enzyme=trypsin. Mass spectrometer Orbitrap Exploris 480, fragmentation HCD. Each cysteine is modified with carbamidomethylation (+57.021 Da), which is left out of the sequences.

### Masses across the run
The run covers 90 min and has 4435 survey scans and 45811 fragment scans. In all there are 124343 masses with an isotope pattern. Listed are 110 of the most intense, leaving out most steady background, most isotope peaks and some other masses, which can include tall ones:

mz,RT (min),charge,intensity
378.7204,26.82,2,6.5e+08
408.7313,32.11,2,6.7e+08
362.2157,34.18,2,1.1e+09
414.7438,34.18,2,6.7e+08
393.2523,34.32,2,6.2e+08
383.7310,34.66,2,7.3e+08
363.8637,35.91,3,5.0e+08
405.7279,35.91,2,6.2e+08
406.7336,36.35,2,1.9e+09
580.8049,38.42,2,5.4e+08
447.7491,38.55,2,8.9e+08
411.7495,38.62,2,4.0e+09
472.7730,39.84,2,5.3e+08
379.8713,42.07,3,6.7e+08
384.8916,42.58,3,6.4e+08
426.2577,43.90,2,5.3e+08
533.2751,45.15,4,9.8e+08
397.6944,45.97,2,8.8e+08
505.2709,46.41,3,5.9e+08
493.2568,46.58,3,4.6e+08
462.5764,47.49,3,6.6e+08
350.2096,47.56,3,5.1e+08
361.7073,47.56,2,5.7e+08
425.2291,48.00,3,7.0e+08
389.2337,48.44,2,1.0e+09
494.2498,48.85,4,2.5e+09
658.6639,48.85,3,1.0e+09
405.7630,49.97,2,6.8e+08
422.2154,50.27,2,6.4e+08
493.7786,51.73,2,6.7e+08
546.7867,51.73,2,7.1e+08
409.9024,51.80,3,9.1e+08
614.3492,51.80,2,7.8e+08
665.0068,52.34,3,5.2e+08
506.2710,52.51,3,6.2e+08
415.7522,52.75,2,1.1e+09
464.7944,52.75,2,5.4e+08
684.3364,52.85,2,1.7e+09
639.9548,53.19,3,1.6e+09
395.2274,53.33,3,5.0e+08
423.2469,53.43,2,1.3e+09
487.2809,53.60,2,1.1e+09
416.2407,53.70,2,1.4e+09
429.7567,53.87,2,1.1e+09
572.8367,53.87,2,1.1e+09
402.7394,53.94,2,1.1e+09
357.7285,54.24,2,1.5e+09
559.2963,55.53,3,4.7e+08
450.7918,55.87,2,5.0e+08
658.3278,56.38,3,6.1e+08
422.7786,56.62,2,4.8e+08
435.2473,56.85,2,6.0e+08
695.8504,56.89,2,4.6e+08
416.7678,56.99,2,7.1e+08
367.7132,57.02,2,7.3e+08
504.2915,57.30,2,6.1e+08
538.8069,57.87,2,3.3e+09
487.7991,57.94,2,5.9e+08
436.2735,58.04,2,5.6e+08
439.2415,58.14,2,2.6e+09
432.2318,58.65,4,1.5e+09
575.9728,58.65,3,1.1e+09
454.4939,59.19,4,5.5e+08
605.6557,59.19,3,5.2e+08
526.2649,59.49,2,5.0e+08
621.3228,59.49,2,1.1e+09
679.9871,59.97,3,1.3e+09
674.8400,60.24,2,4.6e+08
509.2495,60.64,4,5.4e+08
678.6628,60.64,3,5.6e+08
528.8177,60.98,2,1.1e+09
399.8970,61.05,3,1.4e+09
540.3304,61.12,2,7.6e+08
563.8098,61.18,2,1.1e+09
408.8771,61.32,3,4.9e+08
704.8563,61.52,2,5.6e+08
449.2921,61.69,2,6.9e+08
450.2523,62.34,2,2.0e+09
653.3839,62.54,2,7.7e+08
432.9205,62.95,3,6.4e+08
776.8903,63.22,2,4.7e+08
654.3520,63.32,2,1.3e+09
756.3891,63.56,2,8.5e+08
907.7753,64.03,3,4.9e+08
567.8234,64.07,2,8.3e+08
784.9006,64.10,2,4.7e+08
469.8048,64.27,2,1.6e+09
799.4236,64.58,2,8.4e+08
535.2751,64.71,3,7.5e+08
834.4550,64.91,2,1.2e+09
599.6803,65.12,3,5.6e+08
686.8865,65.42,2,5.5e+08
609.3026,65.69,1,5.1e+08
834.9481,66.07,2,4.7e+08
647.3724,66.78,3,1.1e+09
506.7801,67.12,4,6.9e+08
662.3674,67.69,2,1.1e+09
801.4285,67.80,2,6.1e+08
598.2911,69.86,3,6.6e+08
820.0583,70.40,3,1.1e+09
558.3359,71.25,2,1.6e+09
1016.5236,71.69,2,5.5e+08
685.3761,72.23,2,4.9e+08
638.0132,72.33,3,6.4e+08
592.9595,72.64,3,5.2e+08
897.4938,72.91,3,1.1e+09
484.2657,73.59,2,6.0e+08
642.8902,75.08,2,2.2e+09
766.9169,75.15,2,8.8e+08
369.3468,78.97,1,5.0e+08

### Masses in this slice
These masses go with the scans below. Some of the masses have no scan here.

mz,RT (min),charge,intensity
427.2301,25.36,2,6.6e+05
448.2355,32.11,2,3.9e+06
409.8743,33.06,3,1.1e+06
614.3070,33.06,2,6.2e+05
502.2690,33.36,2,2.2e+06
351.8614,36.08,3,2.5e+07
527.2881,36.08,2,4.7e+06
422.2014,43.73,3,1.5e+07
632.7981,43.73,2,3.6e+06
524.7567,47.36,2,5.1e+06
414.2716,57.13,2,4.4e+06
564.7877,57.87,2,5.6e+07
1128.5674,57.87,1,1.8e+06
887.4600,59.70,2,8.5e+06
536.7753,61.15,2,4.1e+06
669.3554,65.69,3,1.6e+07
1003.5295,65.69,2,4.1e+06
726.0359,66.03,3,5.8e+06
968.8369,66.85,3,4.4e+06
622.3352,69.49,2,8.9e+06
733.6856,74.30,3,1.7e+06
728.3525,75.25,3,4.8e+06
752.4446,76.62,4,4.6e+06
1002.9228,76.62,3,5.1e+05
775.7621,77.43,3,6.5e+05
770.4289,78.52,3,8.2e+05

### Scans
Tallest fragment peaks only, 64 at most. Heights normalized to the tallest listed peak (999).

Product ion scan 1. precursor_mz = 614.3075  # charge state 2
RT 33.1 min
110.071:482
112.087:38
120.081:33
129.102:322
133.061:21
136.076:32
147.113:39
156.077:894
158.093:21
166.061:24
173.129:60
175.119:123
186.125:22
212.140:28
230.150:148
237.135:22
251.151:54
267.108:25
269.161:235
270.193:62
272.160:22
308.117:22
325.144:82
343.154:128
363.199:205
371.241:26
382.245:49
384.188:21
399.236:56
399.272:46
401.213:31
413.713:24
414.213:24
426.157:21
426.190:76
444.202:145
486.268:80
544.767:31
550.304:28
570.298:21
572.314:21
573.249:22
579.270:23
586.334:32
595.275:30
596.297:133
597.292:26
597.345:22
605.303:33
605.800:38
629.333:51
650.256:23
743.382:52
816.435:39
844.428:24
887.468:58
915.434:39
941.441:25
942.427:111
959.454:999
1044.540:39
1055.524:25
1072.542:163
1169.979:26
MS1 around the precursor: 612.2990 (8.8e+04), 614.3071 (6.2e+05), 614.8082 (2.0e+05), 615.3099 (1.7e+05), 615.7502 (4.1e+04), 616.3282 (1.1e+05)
Matched peaks: {"156.077": "y_1 +H", "269.161": "y_2 +I", "384.188": "y_3 +D", "270.193": "b_2 +RL", "371.241": "b_3 +T", "572.314": "b_6 +GSG", "629.333": "b_7 +G", "743.382": "b_8 +N", "844.428": "b_9 +T", "959.454": "b_10 +D", "1072.542": "b_11 +I", "251.151": "y_2-H2O", "413.713": "b_9-H2O 2+", "941.441": "b_10-H2O", "942.427": "b_10-NH3", "1055.524": "b_11-NH3", "816.435": "a_9", "1044.540": "a_11", "605.303": "precursor-H2O 2+", "605.800": "precursor-NH3 2+", "272.160": "int LTG", "110.071": "imm. H", "112.087": "imm. R-NH3", "414.213": "b_9-H2O 2+ M+1"}
Top candidate: RLTGSGGNTDIH, 0.99

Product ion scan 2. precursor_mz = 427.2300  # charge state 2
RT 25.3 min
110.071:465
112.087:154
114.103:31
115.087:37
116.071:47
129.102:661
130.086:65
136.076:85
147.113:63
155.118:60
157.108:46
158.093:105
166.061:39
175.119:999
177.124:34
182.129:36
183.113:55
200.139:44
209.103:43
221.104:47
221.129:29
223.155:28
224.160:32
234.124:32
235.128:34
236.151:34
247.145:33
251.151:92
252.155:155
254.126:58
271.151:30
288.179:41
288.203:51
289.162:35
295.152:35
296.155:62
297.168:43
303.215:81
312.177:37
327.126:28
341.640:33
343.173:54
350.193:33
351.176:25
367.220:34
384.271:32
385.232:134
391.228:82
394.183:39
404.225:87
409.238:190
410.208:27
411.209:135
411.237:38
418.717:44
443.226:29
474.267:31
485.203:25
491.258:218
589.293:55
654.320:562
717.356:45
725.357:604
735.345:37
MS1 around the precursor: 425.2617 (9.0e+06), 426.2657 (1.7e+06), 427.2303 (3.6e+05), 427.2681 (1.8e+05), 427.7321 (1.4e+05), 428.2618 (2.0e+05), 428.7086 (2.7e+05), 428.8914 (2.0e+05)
Matched peaks: {"175.119": "y_1 +R", "404.225": "y_4 +GTA", "491.258": "y_5 +S", "654.320": "y_6 +Y", "725.357": "y_7 +A", "200.139": "b_2 +KA", "157.108": "y_1-H2O", "158.093": "y_1-NH3", "182.129": "b_2-H2O", "183.113": "b_2-NH3", "418.717": "precursor-NH3 2+", "112.087": "imm. R-NH3", "136.076": "imm. Y"}
Top candidate: KAYSGTAR, 0.95

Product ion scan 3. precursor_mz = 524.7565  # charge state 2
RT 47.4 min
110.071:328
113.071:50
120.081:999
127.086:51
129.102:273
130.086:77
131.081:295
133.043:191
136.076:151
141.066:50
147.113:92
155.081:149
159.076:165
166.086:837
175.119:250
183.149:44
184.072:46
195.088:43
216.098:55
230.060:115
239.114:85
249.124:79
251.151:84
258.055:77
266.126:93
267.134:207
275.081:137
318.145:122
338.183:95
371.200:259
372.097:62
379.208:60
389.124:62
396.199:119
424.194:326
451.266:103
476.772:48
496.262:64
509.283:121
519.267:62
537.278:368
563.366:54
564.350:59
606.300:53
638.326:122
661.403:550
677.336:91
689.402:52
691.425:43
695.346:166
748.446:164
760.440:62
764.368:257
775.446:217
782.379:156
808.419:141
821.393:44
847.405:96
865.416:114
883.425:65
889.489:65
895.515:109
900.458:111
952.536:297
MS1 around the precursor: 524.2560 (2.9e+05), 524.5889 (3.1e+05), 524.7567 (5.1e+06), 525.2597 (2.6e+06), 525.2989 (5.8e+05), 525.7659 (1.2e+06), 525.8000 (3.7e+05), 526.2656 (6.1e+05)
Matched peaks: no ion series assigned
Top candidate: unidentified

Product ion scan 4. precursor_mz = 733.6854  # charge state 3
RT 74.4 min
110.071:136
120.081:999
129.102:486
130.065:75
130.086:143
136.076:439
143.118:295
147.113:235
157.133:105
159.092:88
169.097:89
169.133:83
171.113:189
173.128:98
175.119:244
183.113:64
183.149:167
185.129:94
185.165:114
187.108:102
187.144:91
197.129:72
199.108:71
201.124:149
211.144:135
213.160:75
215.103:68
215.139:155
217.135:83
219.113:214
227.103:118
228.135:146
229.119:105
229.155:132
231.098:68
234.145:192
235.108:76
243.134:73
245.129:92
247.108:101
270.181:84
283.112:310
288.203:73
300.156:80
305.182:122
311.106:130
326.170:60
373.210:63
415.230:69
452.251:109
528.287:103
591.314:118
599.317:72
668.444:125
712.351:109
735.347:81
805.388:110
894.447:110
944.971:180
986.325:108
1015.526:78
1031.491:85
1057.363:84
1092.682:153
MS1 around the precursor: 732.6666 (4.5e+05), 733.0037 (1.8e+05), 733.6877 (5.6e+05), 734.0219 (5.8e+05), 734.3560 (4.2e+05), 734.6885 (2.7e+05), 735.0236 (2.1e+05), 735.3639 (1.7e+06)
Matched peaks: {"147.113": "y_1 +K", "234.145": "y_2 +S", "305.182": "y_3 +A", "452.251": "y_4 +F", "599.317": "y_5 +F", "894.447": "y_15 2+", "944.971": "y_16 2+ +T", "311.106": "b_2 +M(ox)Y", "129.102": "y_1-H2O", "130.086": "y_1-NH3", "247.108": "b_2-CH4SO", "1031.491": "b_9-CH4SO", "283.112": "a_2", "712.351": "precursor-CH4SO 3+", "120.081": "imm. F", "136.076": "imm. Y"}
Top candidate: M(ox)YTGNQLRDMFLNFFASK, 0.90

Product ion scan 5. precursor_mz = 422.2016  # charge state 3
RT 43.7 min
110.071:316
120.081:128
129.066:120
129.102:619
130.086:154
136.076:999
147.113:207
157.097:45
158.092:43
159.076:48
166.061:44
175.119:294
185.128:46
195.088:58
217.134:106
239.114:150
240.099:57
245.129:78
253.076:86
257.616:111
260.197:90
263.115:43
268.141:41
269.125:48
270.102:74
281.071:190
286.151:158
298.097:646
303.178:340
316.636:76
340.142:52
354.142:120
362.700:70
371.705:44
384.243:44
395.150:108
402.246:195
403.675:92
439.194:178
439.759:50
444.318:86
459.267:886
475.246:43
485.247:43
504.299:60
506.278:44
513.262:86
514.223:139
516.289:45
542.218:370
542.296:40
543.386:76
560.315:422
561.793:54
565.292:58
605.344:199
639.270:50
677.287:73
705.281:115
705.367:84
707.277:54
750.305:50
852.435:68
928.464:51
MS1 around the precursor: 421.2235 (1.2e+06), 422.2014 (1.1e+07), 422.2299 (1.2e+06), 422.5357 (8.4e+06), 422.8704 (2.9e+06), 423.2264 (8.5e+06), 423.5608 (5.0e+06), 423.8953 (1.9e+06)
Matched peaks: {"175.119": "y_1 +R", "303.178": "y_2 +Q", "402.246": "y_3 +V", "459.267": "y_4 +G", "560.315": "y_5 +T", "298.097": "b_2 +CH", "395.150": "b_3 +P", "542.218": "b_4 +F", "705.281": "b_5 +Y", "158.092": "y_1-NH3", "286.151": "y_2-NH3", "705.367": "y_6-H2O", "852.435": "y_7-H2O", "475.246": "y_8-H2O 2+", "270.102": "a_2", "514.223": "a_4", "677.287": "a_5", "129.102": "int GV-CO", "157.097": "int GV", "159.076": "int TG", "217.134": "int PF-CO", "245.129": "int PF", "110.071": "imm. H", "120.081": "imm. F", "136.076": "imm. Y"}
Top candidate: CHPFYTGVQR, 0.99

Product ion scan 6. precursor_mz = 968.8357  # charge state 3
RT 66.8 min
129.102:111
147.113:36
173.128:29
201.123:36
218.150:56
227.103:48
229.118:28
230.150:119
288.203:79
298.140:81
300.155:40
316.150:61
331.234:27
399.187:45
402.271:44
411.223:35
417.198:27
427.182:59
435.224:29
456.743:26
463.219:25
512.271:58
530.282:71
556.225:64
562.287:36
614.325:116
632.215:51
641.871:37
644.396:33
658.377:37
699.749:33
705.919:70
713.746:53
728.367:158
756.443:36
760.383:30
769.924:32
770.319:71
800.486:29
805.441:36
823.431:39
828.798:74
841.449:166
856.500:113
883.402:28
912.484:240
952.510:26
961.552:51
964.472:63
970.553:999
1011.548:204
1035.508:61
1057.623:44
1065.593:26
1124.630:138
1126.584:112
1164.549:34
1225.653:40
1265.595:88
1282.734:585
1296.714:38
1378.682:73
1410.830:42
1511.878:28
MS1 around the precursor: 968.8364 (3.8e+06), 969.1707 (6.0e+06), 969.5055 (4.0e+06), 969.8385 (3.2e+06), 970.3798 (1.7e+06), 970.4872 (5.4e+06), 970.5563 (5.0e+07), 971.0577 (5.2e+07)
Matched peaks: {"288.203": "y_2 +LR", "614.325": "y_5 +PND", "728.367": "y_6 +N", "1126.584": "y_10", "1225.653": "y_11 +V", "841.449": "b_8", "912.484": "b_9 +A", "456.743": "b_9 2+", "1011.548": "b_10 +V", "1124.630": "b_11 +L", "823.431": "b_8-H2O", "298.140": "int PEA", "411.223": "int LPEA", "427.182": "int PEAE", "556.225": "int PEAEE"}
Top candidate: IHTSTTTVAVLPEAEEVDVAINPNDLR, 0.90

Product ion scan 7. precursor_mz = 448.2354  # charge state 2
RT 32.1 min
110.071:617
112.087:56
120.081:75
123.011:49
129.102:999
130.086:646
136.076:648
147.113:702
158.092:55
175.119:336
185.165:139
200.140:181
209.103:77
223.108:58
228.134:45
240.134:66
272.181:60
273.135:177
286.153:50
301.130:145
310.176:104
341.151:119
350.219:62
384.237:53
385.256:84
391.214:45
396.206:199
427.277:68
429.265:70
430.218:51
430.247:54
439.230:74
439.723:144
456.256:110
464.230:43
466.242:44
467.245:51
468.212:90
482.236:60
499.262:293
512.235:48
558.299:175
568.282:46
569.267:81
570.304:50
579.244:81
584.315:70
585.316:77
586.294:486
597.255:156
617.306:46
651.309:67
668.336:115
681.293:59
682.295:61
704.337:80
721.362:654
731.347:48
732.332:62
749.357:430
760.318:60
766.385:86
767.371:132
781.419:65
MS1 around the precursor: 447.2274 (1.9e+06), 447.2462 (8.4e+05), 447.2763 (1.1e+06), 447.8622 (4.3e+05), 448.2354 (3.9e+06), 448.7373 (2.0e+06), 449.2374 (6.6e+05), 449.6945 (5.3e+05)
Matched peaks: {"147.113": "y_1 +K", "310.176": "y_2 +Y", "512.235": "y_4 +DS", "668.336": "y_5 +R", "781.419": "y_6 +L", "391.214": "y_6 2+", "228.134": "b_2 +NL", "384.237": "b_3 +R", "499.262": "b_4 +D", "586.294": "b_5 +S", "749.357": "b_6 +Y", "129.102": "y_1-H2O", "130.086": "y_1-NH3", "651.309": "y_5-NH3", "482.236": "b_4-NH3", "568.282": "b_5-H2O", "569.267": "b_5-NH3", "731.347": "b_6-H2O", "732.332": "b_6-NH3", "200.140": "a_2", "558.299": "a_5", "721.362": "a_6", "439.230": "precursor-H2O 2+", "439.723": "precursor-NH3 2+", "112.087": "imm. R-NH3", "136.076": "imm. Y"}
Top candidate: NLRDSYK, 0.99

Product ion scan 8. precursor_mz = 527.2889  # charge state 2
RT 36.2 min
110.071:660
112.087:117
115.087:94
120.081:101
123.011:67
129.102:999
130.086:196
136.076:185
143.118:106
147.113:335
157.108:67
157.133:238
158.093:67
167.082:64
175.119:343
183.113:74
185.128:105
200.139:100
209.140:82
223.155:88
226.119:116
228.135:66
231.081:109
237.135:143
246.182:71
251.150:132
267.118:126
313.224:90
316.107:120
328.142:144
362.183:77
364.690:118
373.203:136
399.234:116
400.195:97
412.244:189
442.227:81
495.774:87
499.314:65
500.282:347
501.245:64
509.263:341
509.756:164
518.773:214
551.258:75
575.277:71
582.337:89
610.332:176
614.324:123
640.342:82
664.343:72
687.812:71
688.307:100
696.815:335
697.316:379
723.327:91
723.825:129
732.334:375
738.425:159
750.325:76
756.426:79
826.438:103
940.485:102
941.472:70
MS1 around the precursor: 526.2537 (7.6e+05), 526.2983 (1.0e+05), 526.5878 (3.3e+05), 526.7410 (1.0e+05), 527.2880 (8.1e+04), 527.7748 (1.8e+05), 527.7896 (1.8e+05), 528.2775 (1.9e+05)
Matched peaks: {"147.113": "y_1 +K", "640.342": "y_5", "826.438": "y_7 +SV", "940.485": "y_8 +N", "228.135": "b_2 +IN", "129.102": "y_1-H2O", "130.086": "y_1-NH3", "200.139": "a_2", "518.773": "precursor-NH3 2+", "110.071": "imm. H"}
Top candidate: INSVNEHLK, 0.95

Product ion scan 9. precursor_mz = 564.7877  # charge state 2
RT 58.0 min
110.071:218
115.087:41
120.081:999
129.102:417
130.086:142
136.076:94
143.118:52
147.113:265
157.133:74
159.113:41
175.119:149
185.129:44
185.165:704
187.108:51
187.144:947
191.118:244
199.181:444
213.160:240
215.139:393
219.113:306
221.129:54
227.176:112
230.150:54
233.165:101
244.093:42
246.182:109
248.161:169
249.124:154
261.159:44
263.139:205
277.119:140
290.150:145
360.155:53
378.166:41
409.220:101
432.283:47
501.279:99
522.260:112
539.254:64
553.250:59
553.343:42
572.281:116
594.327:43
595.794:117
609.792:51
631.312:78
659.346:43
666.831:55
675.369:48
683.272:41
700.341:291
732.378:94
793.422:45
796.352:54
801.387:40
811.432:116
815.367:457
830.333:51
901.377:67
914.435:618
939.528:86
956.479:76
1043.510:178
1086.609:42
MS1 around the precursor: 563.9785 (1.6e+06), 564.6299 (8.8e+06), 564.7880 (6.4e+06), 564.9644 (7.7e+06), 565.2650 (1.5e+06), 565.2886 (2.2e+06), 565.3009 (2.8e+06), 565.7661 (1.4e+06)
Matched peaks: {"175.119": "y_1 +R", "409.220": "y_3 +FS", "572.281": "y_4 +Y", "700.341": "y_5 +Q", "815.367": "y_6 +D", "914.435": "y_7 +V", "215.139": "b_2 +TL", "187.144": "a_2", "120.081": "imm. F", "136.076": "imm. Y"}
Top candidate: TLVDQYFSR, 0.99

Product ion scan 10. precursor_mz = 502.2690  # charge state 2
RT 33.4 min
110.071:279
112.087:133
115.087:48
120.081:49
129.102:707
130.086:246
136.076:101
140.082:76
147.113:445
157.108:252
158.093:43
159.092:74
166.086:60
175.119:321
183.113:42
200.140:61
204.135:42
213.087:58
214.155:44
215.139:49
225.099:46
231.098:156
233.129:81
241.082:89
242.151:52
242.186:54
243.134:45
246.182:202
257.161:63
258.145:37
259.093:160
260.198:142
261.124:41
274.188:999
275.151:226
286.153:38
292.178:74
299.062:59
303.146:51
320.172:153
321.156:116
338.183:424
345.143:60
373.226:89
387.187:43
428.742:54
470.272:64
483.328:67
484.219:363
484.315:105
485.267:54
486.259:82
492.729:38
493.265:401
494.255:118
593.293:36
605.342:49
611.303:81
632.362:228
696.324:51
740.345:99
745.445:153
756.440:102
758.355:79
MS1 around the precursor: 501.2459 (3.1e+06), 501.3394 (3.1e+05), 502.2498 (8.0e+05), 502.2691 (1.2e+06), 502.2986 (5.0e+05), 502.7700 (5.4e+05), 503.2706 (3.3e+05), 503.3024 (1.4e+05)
Matched peaks: {"147.113": "y_1 +K", "246.182": "y_2 +V", "632.362": "y_5 +KEE", "745.445": "y_6 +I", "373.226": "y_6 2+", "259.093": "b_2 +EE", "758.355": "b_6", "129.102": "y_1-H2O", "130.086": "y_1-NH3", "486.259": "y_4-H2O", "428.742": "y_7-H2O 2+", "241.082": "b_2-H2O", "611.303": "b_5-H2O", "740.345": "b_6-H2O", "231.098": "a_2", "493.265": "precursor-H2O 2+", "387.187": "int KEE"}
Top candidate: EEIKEEVK, 0.95

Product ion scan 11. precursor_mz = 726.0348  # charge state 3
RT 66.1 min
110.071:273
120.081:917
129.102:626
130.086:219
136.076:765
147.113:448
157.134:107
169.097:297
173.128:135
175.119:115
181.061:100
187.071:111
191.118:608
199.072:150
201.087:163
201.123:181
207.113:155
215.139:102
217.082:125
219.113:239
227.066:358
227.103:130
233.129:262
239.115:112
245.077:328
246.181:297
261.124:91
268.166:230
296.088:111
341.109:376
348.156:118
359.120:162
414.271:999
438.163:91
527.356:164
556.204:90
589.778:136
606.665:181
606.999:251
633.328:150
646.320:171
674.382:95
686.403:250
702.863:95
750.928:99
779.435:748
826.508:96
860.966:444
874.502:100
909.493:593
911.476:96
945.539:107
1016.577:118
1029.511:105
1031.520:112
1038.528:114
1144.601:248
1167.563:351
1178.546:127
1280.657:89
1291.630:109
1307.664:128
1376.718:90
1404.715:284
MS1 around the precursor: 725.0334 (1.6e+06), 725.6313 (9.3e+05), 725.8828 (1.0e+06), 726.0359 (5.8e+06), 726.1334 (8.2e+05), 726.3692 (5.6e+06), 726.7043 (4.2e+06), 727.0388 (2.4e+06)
Matched peaks: no ion series assigned
Top candidate: no reliable match

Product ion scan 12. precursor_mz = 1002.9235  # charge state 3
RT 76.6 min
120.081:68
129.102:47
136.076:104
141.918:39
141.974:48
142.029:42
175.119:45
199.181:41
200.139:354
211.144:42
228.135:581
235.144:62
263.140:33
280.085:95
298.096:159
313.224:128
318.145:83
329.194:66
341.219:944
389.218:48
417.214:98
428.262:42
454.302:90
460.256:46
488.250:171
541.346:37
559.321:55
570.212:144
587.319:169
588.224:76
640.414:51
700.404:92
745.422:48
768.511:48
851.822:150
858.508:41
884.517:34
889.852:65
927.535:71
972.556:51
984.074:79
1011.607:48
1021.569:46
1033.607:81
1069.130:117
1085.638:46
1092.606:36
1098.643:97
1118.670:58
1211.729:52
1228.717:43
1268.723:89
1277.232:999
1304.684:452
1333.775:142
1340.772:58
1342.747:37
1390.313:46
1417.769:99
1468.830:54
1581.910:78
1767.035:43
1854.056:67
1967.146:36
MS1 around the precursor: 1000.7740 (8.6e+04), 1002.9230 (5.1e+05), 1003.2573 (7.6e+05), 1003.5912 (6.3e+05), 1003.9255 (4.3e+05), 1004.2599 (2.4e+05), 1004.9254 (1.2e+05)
Matched peaks: {"175.119": "y_1 +R", "329.194": "y_3 +GP", "428.262": "y_4 +V", "541.346": "y_5 +I", "640.414": "y_6 +V", "768.511": "y_7 +K", "1011.607": "y_9 +GW", "1098.643": "y_10 +S", "1211.729": "y_11 +I", "1340.772": "y_12 +E", "1468.830": "y_13 +Q", "1581.910": "y_14 +L", "1767.035": "y_16 +GK", "1854.056": "y_17 +S", "927.535": "y_17 2+", "1967.146": "y_18 +I", "984.074": "y_18 2+", "1033.607": "y_19 2+ +V", "1069.130": "y_20 2+ +A", "1118.670": "y_21 2+ +V", "1228.717": "y_23 2+ +GY", "1277.232": "y_24 2+ +P", "1333.775": "y_25 2+ +I", "1390.313": "y_26 2+ +I", "228.135": "b_2 +NL", "341.219": "b_3 +I", "454.302": "b_4 +I", "1268.723": "y_24-NH3 2+", "200.139": "a_2", "313.224": "a_3", "211.144": "int IP", "235.144": "int YV-CO", "263.140": "int YV", "318.145": "int PGY", "417.214": "int PGYV", "488.250": "int PGYVA", "587.319": "int PGYVAV", "136.076": "imm. Y"}
Top candidate: NLIIPGYVAVISGKLQEISGWKVIVGPR, 0.99

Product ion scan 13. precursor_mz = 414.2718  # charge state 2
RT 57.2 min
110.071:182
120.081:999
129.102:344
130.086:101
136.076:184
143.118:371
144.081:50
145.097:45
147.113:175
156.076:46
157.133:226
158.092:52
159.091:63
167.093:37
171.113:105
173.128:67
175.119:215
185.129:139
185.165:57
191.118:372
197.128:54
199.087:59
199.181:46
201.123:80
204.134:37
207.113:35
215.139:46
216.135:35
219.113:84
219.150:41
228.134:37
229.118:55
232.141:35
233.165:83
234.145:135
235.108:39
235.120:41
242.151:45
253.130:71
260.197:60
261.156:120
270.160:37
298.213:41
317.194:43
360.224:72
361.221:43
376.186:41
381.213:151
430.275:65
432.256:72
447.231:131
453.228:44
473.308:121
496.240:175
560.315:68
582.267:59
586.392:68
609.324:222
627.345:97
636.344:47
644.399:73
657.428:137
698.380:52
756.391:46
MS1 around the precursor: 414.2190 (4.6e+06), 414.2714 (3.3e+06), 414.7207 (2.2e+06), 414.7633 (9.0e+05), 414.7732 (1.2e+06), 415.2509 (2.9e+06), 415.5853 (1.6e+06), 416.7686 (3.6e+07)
Matched peaks: {"147.113": "y_1 +K", "204.134": "y_2 +G", "261.156": "y_3 +G", "360.224": "y_4 +V", "473.308": "y_5 +L", "586.392": "y_6 +I", "657.428": "y_7 +A", "171.113": "b_2 +GI", "242.151": "b_3 +A", "129.102": "y_1-H2O", "130.086": "y_1-NH3", "143.118": "a_2"}
Top candidate: GIAILVGGK, 0.99

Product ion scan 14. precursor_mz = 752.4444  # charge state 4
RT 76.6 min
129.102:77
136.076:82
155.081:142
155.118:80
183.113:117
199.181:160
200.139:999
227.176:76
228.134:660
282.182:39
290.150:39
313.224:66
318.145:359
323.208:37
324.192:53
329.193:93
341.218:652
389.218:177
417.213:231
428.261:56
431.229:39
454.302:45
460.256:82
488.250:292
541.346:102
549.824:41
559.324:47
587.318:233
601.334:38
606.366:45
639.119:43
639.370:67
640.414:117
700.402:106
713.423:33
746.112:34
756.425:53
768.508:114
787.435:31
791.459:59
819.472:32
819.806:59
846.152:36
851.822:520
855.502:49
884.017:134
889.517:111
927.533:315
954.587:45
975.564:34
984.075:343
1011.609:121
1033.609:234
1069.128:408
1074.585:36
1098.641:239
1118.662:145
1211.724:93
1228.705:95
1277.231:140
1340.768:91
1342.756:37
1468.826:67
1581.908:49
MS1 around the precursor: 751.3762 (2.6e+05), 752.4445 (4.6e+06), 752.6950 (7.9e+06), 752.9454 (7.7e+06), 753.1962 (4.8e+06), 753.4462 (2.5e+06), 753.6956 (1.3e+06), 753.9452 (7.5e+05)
Same neutral mass as scan 12, at another charge and at about the same time. Recurring here: scan 12's y_14, y_17 2+, y_18 2+, y_19 2+, y_20 2+, y_21 2+, y_23 2+ and y_24 2+.
Matched peaks: {"329.193": "y_3 +GPR", "428.261": "y_4 +V", "541.346": "y_5 +I", "640.414": "y_6 +V", "768.508": "y_7 +K", "954.587": "y_8 +W", "1011.609": "y_9 +G", "1098.641": "y_10 +S", "549.824": "y_10 2+", "1211.724": "y_11 +I", "606.366": "y_11 2+", "1340.768": "y_12 +E", "1468.826": "y_13 +Q", "1581.908": "y_14 +L", "791.459": "y_14 2+", "855.502": "y_15 2+ +K", "884.017": "y_16 2+ +G", "927.533": "y_17 2+ +S", "984.075": "y_18 2+ +I", "1033.609": "y_19 2+ +V", "1069.128": "y_20 2+ +A", "1118.662": "y_21 2+ +V", "746.112": "y_21 3+", "1228.705": "y_23 2+ +GY", "819.472": "y_23 3+", "1277.231": "y_24 2+ +P", "851.822": "y_24 3+", "889.517": "y_25 3+ +I", "228.134": "b_2 +NL", "341.218": "b_3 +I", "454.302": "b_4 +I", "713.423": "b_14 2+", "975.564": "y_18-NH3 2+", "323.208": "b_3-H2O", "324.192": "b_3-NH3", "200.139": "a_2", "313.224": "a_3", "155.081": "int PG", "199.181": "int LI-CO", "227.176": "int LI", "318.145": "int PGY", "417.213": "int PGYV", "431.229": "int IPGY", "488.250": "int PGYVA", "587.318": "int PGYVAV", "136.076": "imm. Y", "819.806": "y_23 3+ M+1"}
Top candidate: NLIIPGYVAVISGKLQEISGWKVIVGPR, 0.99

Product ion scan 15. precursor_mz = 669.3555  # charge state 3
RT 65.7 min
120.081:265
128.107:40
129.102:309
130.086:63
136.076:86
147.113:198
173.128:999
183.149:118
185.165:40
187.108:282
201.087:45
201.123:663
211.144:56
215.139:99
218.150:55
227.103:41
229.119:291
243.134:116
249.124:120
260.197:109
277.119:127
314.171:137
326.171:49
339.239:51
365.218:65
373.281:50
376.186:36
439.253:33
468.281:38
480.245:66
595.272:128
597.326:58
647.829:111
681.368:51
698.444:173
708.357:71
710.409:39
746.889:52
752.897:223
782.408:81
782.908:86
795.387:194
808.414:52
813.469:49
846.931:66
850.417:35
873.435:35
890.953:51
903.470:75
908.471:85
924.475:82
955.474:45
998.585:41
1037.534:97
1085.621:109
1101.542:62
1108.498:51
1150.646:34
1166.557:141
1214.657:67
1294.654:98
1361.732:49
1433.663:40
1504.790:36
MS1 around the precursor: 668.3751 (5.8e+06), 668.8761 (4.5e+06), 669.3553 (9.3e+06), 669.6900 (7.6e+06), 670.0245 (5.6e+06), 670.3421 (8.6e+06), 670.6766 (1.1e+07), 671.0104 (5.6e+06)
Matched peaks: {"147.113": "y_1 +K", "260.197": "y_2 +I", "373.281": "y_3 +I", "698.444": "y_6 +PEV", "813.469": "y_7 +D", "998.585": "y_9 +GK", "1085.621": "y_10 +S", "1214.657": "y_11 +E", "1361.732": "y_12 +F", "681.368": "y_12 2+", "746.889": "y_13 2+ +M", "782.408": "y_14 2+ +A", "846.931": "y_15 2+ +E", "903.470": "y_16 2+ +I", "201.123": "b_2 +TV", "129.102": "y_1-H2O", "130.086": "y_1-NH3", "173.128": "a_2", "201.087": "int EA", "215.139": "int IE-CO", "227.103": "int PE", "243.134": "int IE", "249.124": "int FE-CO", "277.119": "int FE", "314.171": "int IEA", "326.171": "int PEV", "439.253": "int PEVI", "120.081": "imm. F", "782.908": "y_14 2+ M+1"}
Top candidate: TVIEAMFESGKDPEVIIK, 0.99
Looks chimeric with: VEFEPIKEEISIDDFAK, charge 3, m/z 670.34; its peaks: y_2 218.150, b_2 229.119, y_3 365.218, b_3 376.186, y_4 480.245, y_5 595.272, y_6 708.357, y_7 795.387, y_8 908.471, b_9 1101.542, y_10 1166.557, y_11 1294.654, y_13 1504.790

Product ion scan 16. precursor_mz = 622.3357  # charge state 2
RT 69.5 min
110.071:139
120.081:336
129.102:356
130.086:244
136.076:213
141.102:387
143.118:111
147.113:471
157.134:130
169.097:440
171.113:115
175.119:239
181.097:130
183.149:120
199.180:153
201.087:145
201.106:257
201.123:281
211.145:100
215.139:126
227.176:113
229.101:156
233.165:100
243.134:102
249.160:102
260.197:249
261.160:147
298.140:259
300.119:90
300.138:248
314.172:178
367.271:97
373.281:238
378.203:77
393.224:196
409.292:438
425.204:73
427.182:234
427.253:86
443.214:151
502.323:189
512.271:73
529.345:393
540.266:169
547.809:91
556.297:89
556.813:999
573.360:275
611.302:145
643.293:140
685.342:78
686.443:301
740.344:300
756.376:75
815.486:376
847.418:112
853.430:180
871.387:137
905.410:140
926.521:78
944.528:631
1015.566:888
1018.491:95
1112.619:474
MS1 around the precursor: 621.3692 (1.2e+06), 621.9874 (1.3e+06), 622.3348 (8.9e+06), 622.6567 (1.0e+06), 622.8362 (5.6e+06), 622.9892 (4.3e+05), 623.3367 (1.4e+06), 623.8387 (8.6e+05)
Matched peaks: {"147.113": "y_1 +K", "260.197": "y_2 +L", "373.281": "y_3 +L", "502.323": "y_4 +E", "573.360": "y_5 +A", "686.443": "y_6 +L", "815.486": "y_7 +E", "944.528": "y_8 +E", "1015.566": "y_9 +A", "1112.619": "y_10 +P", "556.813": "y_10 2+", "229.101": "b_2 +MP", "300.138": "b_3 +A", "871.387": "b_8", "129.102": "y_1-H2O", "130.086": "y_1-NH3", "926.521": "y_8-H2O", "547.809": "y_10-H2O 2+", "201.106": "a_2", "141.102": "int PA-CO", "169.097": "int PA", "199.180": "int LL-CO", "201.087": "int AE", "215.139": "int EL-CO", "227.176": "int LL", "243.134": "int EL", "298.140": "int PAE", "314.172": "int ELA", "427.182": "int PAEE", "427.253": "int LAEL", "443.214": "int AEEL", "540.266": "int PAEEL", "611.302": "int PAEELA"}
Top candidate: MPAEELAELLK, 0.99

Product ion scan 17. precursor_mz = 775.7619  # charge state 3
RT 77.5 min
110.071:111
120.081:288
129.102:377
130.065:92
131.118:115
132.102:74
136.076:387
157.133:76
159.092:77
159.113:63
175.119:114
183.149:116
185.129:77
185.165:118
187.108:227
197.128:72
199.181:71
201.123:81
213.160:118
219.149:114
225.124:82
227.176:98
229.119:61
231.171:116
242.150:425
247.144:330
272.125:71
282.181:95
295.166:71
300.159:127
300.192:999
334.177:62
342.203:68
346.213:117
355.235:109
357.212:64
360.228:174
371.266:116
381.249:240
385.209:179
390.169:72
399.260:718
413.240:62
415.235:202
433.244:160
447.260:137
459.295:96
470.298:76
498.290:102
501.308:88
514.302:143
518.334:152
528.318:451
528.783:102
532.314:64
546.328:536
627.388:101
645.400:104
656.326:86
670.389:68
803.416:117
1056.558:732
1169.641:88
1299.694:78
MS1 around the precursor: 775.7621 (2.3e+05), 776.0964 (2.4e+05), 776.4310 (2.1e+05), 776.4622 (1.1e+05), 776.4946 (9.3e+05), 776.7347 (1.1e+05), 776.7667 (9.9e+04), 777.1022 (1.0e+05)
Matched peaks: {"175.119": "y_1 +R", "803.416": "y_6", "1056.558": "y_9 +PGV", "528.783": "y_9 2+", "1169.641": "y_10 +L", "242.150": "b_2 +IQ", "355.235": "b_3 +I", "225.124": "b_2-NH3", "342.203": "int DLL", "390.169": "int LM(ox)E", "413.240": "int ILAD", "110.071": "imm. H", "136.076": "imm. Y"}
Top candidate: IQILADLLM(ox)ELPGVTHNYLR, 0.90

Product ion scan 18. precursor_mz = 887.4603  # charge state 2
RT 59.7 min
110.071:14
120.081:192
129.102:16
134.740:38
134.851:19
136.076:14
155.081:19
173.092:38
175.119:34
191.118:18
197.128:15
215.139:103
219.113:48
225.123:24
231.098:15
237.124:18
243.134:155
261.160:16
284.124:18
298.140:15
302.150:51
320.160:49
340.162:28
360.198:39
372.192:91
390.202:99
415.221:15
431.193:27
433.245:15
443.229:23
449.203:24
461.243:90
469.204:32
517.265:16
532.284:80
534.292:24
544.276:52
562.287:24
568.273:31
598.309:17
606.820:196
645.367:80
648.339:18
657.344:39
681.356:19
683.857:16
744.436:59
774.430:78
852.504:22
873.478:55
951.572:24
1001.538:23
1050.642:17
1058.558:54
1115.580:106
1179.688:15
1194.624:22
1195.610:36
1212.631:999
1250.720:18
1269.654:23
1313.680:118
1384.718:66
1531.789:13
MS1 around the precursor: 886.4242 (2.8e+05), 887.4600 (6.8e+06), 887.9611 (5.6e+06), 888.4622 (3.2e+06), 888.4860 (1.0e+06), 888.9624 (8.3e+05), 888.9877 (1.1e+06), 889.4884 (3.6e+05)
Matched peaks: {"175.119": "y_1 +R", "360.198": "y_3 +GQ", "532.284": "y_5 +AT", "645.367": "y_6 +L", "744.436": "y_7 +V", "873.478": "y_8 +E", "1001.538": "y_9 +Q", "1058.558": "y_10 +G", "1115.580": "y_11 +G", "1212.631": "y_12 +P", "606.820": "y_12 2+", "657.344": "y_13 2+ +T", "1384.718": "y_14 +A", "1531.789": "y_15 +F", "243.134": "b_2 +EL", "390.202": "b_3 +F", "461.243": "b_4 +A", "562.287": "b_5 +T", "1313.680": "b_13", "1194.624": "y_12-H2O", "1195.610": "y_12-NH3", "598.309": "y_12-NH3 2+", "648.339": "y_13-H2O 2+", "683.857": "y_14-H2O 2+", "225.123": "b_2-H2O", "372.192": "b_3-H2O", "443.229": "b_4-H2O", "544.276": "b_5-H2O", "215.139": "a_2", "433.245": "a_4", "534.292": "a_5", "155.081": "int PG", "173.092": "int AT", "191.118": "int FA-CO", "219.113": "int FA", "261.160": "int LF", "302.150": "int FAT-H2O", "320.160": "int FAT", "340.162": "int PGGQ", "469.204": "int PGGQE", "568.273": "int PGGQEV", "120.081": "imm. F"}
Top candidate: ELFATPGGQEVLATGQR, 0.99

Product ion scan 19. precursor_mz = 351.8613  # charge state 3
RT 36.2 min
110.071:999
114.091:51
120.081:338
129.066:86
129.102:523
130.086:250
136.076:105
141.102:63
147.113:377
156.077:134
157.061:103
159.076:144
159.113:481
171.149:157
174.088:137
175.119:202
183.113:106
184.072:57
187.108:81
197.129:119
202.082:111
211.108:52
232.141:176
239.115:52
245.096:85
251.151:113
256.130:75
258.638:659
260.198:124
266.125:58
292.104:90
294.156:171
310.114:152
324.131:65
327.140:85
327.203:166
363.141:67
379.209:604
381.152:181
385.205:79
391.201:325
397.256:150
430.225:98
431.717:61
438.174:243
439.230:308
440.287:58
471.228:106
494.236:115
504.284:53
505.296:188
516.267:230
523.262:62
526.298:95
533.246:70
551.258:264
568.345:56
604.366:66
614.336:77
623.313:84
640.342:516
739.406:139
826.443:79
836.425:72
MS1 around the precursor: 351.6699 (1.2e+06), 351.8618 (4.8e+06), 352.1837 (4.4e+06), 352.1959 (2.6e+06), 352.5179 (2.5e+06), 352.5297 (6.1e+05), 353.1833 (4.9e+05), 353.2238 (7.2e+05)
The same neutral mass as scan 8, at another charge and at about the same time. The peaks in common include that scan's y_1, y_5 and y_7.
Matched peaks: {"147.113": "y_1 +K", "260.198": "y_2 +L", "397.256": "y_3 +H", "526.298": "y_4 +E", "640.342": "y_5 +N", "739.406": "y_6 +V", "826.443": "y_7 +S", "129.102": "y_1-H2O", "130.086": "y_1-NH3", "623.313": "y_5-NH3", "211.108": "b_2-NH3", "363.141": "int NEH-H2O", "381.152": "int NEH", "494.236": "int NEHL", "110.071": "imm. H"}
Top candidate: INSVNEHLK, 0.99

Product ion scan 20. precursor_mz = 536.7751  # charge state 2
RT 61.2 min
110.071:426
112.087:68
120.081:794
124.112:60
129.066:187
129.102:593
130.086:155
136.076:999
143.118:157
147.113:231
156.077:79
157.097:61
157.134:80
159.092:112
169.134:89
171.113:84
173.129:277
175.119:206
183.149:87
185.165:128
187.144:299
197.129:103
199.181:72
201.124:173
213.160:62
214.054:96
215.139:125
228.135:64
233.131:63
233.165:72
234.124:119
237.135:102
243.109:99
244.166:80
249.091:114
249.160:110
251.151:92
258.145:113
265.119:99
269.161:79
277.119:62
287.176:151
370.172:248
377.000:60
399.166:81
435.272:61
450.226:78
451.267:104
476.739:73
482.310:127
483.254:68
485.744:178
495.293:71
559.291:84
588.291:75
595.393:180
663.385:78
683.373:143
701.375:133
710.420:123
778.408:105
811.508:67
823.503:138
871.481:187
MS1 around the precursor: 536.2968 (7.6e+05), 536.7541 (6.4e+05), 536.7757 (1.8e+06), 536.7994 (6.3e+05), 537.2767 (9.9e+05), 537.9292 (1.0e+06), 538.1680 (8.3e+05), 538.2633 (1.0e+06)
Matched peaks: {"370.172": "y_3 +HVD", "483.254": "y_4 +I", "683.373": "y_6 +SL", "129.066": "b_2 +GA", "243.109": "b_3 +N", "451.267": "int SLIH", "110.071": "imm. H", "120.081": "imm. F"}
Top candidate: GANFSLIHVD, 0.75; none of these, 0.25

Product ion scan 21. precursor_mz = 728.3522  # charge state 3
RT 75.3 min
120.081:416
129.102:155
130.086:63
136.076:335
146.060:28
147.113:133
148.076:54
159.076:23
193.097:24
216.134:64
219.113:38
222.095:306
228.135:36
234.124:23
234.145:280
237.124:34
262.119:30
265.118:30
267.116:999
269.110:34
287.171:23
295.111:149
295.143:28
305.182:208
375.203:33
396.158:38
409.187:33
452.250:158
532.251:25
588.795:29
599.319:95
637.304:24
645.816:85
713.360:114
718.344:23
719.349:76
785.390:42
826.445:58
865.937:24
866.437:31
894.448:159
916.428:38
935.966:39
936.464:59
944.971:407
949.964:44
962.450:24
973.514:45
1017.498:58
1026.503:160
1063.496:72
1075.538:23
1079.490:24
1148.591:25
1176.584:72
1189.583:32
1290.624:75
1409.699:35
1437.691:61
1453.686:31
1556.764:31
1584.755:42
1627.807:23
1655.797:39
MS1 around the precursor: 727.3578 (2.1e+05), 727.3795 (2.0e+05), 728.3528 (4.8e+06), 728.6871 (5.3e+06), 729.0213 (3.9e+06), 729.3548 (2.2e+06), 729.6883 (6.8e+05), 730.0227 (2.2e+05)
Compared with scan 4, this peptide measures about 16.00 Da lighter. Recurring here: scan 4's y_1, y_2, y_3, y_4, y_5, y_15 2+ and y_16 2+. Moved by the same mass: that scan's b_2 to 295.111.
Matched peaks: {"147.113": "y_1 +K", "234.145": "y_2 +S", "305.182": "y_3 +A", "452.250": "y_4 +F", "599.319": "y_5 +F", "713.360": "y_6 +N", "826.445": "y_7 +L", "973.514": "y_8 +F", "865.937": "y_14 2+", "894.448": "y_15 2+ +G", "944.971": "y_16 2+ +T", "1026.503": "y_17 2+ +Y", "295.111": "b_2 +MY", "396.158": "b_3 +T", "1079.490": "b_9", "129.102": "y_1-H2O", "130.086": "y_1-NH3", "216.134": "y_2-H2O", "287.171": "y_3-H2O", "935.966": "y_16-H2O 2+", "936.464": "y_16-NH3 2+", "1017.498": "y_17-H2O 2+", "267.116": "a_2", "159.076": "int TG", "219.113": "int FA", "228.135": "int LN", "234.124": "int NF-CO", "237.124": "int YT-CO", "262.119": "int NF", "265.118": "int YT", "295.143": "int FF", "375.203": "int FLN", "409.187": "int NFF", "120.081": "imm. F", "136.076": "imm. Y", "866.437": "y_14 2+ M+1"}
Top candidate: MYTGNQLRDMFLNFFASK, 0.99

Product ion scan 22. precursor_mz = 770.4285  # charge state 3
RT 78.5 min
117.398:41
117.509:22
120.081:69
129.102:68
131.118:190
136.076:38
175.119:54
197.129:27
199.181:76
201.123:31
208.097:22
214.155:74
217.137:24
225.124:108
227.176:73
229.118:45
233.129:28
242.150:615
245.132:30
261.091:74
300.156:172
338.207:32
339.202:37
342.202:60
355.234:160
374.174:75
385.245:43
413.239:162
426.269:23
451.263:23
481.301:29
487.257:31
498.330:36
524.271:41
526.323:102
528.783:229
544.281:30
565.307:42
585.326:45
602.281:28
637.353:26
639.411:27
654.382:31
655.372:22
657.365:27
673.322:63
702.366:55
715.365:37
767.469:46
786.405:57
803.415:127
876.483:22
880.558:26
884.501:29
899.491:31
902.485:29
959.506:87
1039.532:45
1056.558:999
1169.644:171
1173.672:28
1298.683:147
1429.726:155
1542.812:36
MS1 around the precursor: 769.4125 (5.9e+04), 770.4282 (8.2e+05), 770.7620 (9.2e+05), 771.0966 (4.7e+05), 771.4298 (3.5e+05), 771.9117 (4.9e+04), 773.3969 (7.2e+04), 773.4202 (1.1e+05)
Compared with scan 17, the neutral mass is about 16.00 Da lighter. Recurring here: that scan's b_2, b_3, y_1, y_6, y_9, y_9 2+ and y_10.
Matched peaks: {"175.119": "y_1 +R", "451.263": "y_3 +YL", "565.307": "y_4 +N", "702.366": "y_5 +H", "803.415": "y_6 +T", "902.485": "y_7 +V", "959.506": "y_8 +G", "1056.558": "y_9 +P", "528.783": "y_9 2+", "1169.644": "y_10 +L", "585.326": "y_10 2+", "1298.683": "y_11 +E", "1429.726": "y_12 +M", "715.365": "y_12 2+", "1542.812": "y_13 +L", "242.150": "b_2 +IQ", "355.234": "b_3 +I", "654.382": "b_6 +LAD", "767.469": "b_7 +L", "880.558": "b_8 +L", "1039.532": "y_9-NH3", "225.124": "b_2-NH3", "338.207": "b_3-NH3", "637.353": "b_6-NH3", "214.155": "a_2", "199.181": "int IL-CO", "201.123": "int VT", "217.137": "int LM-CO", "227.176": "int IL", "229.118": "int DL", "245.132": "int LM", "261.091": "int ME", "300.156": "int LAD", "342.202": "int DLL", "374.174": "int LME", "413.239": "int ILAD", "426.269": "int QILA", "487.257": "int LLME", "136.076": "imm. Y"}
Top candidate: IQILADLLMELPGVTHNYLR, 0.99

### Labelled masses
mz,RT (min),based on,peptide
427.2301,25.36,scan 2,KAYSGTAR
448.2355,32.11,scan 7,NLRDSYK
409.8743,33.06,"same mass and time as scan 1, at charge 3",RLTGSGGNTDIH
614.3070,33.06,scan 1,RLTGSGGNTDIH
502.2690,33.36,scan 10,EEIKEEVK
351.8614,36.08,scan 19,INSVNEHLK
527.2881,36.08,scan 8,INSVNEHLK
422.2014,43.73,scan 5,CHPFYTGVQR
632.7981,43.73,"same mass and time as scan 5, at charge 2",CHPFYTGVQR
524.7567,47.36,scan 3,unassigned
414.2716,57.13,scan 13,GIAILVGGK
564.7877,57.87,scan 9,TLVDQYFSR
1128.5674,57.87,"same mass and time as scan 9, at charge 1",TLVDQYFSR
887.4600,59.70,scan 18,ELFATPGGQEVLATGQR
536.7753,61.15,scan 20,GANFSLIHVD (uncertain)
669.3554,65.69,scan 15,TVIEAMFESGKDPEVIIK
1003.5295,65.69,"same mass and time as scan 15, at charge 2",TVIEAMFESGKDPEVIIK
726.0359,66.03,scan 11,unassigned
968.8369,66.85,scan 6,IHTSTTTVAVLPEAEEVDVAINPNDLR
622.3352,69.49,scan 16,MPAEELAELLK
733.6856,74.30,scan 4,M(ox)YTGNQLRDMFLNFFASK
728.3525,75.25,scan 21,MYTGNQLRDMFLNFFASK
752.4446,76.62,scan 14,NLIIPGYVAVISGKLQEISGWKVIVGPR
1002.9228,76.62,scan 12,NLIIPGYVAVISGKLQEISGWKVIVGPR
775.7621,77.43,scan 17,IQILADLLM(ox)ELPGVTHNYLR
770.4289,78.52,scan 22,IQILADLLMELPGVTHNYLR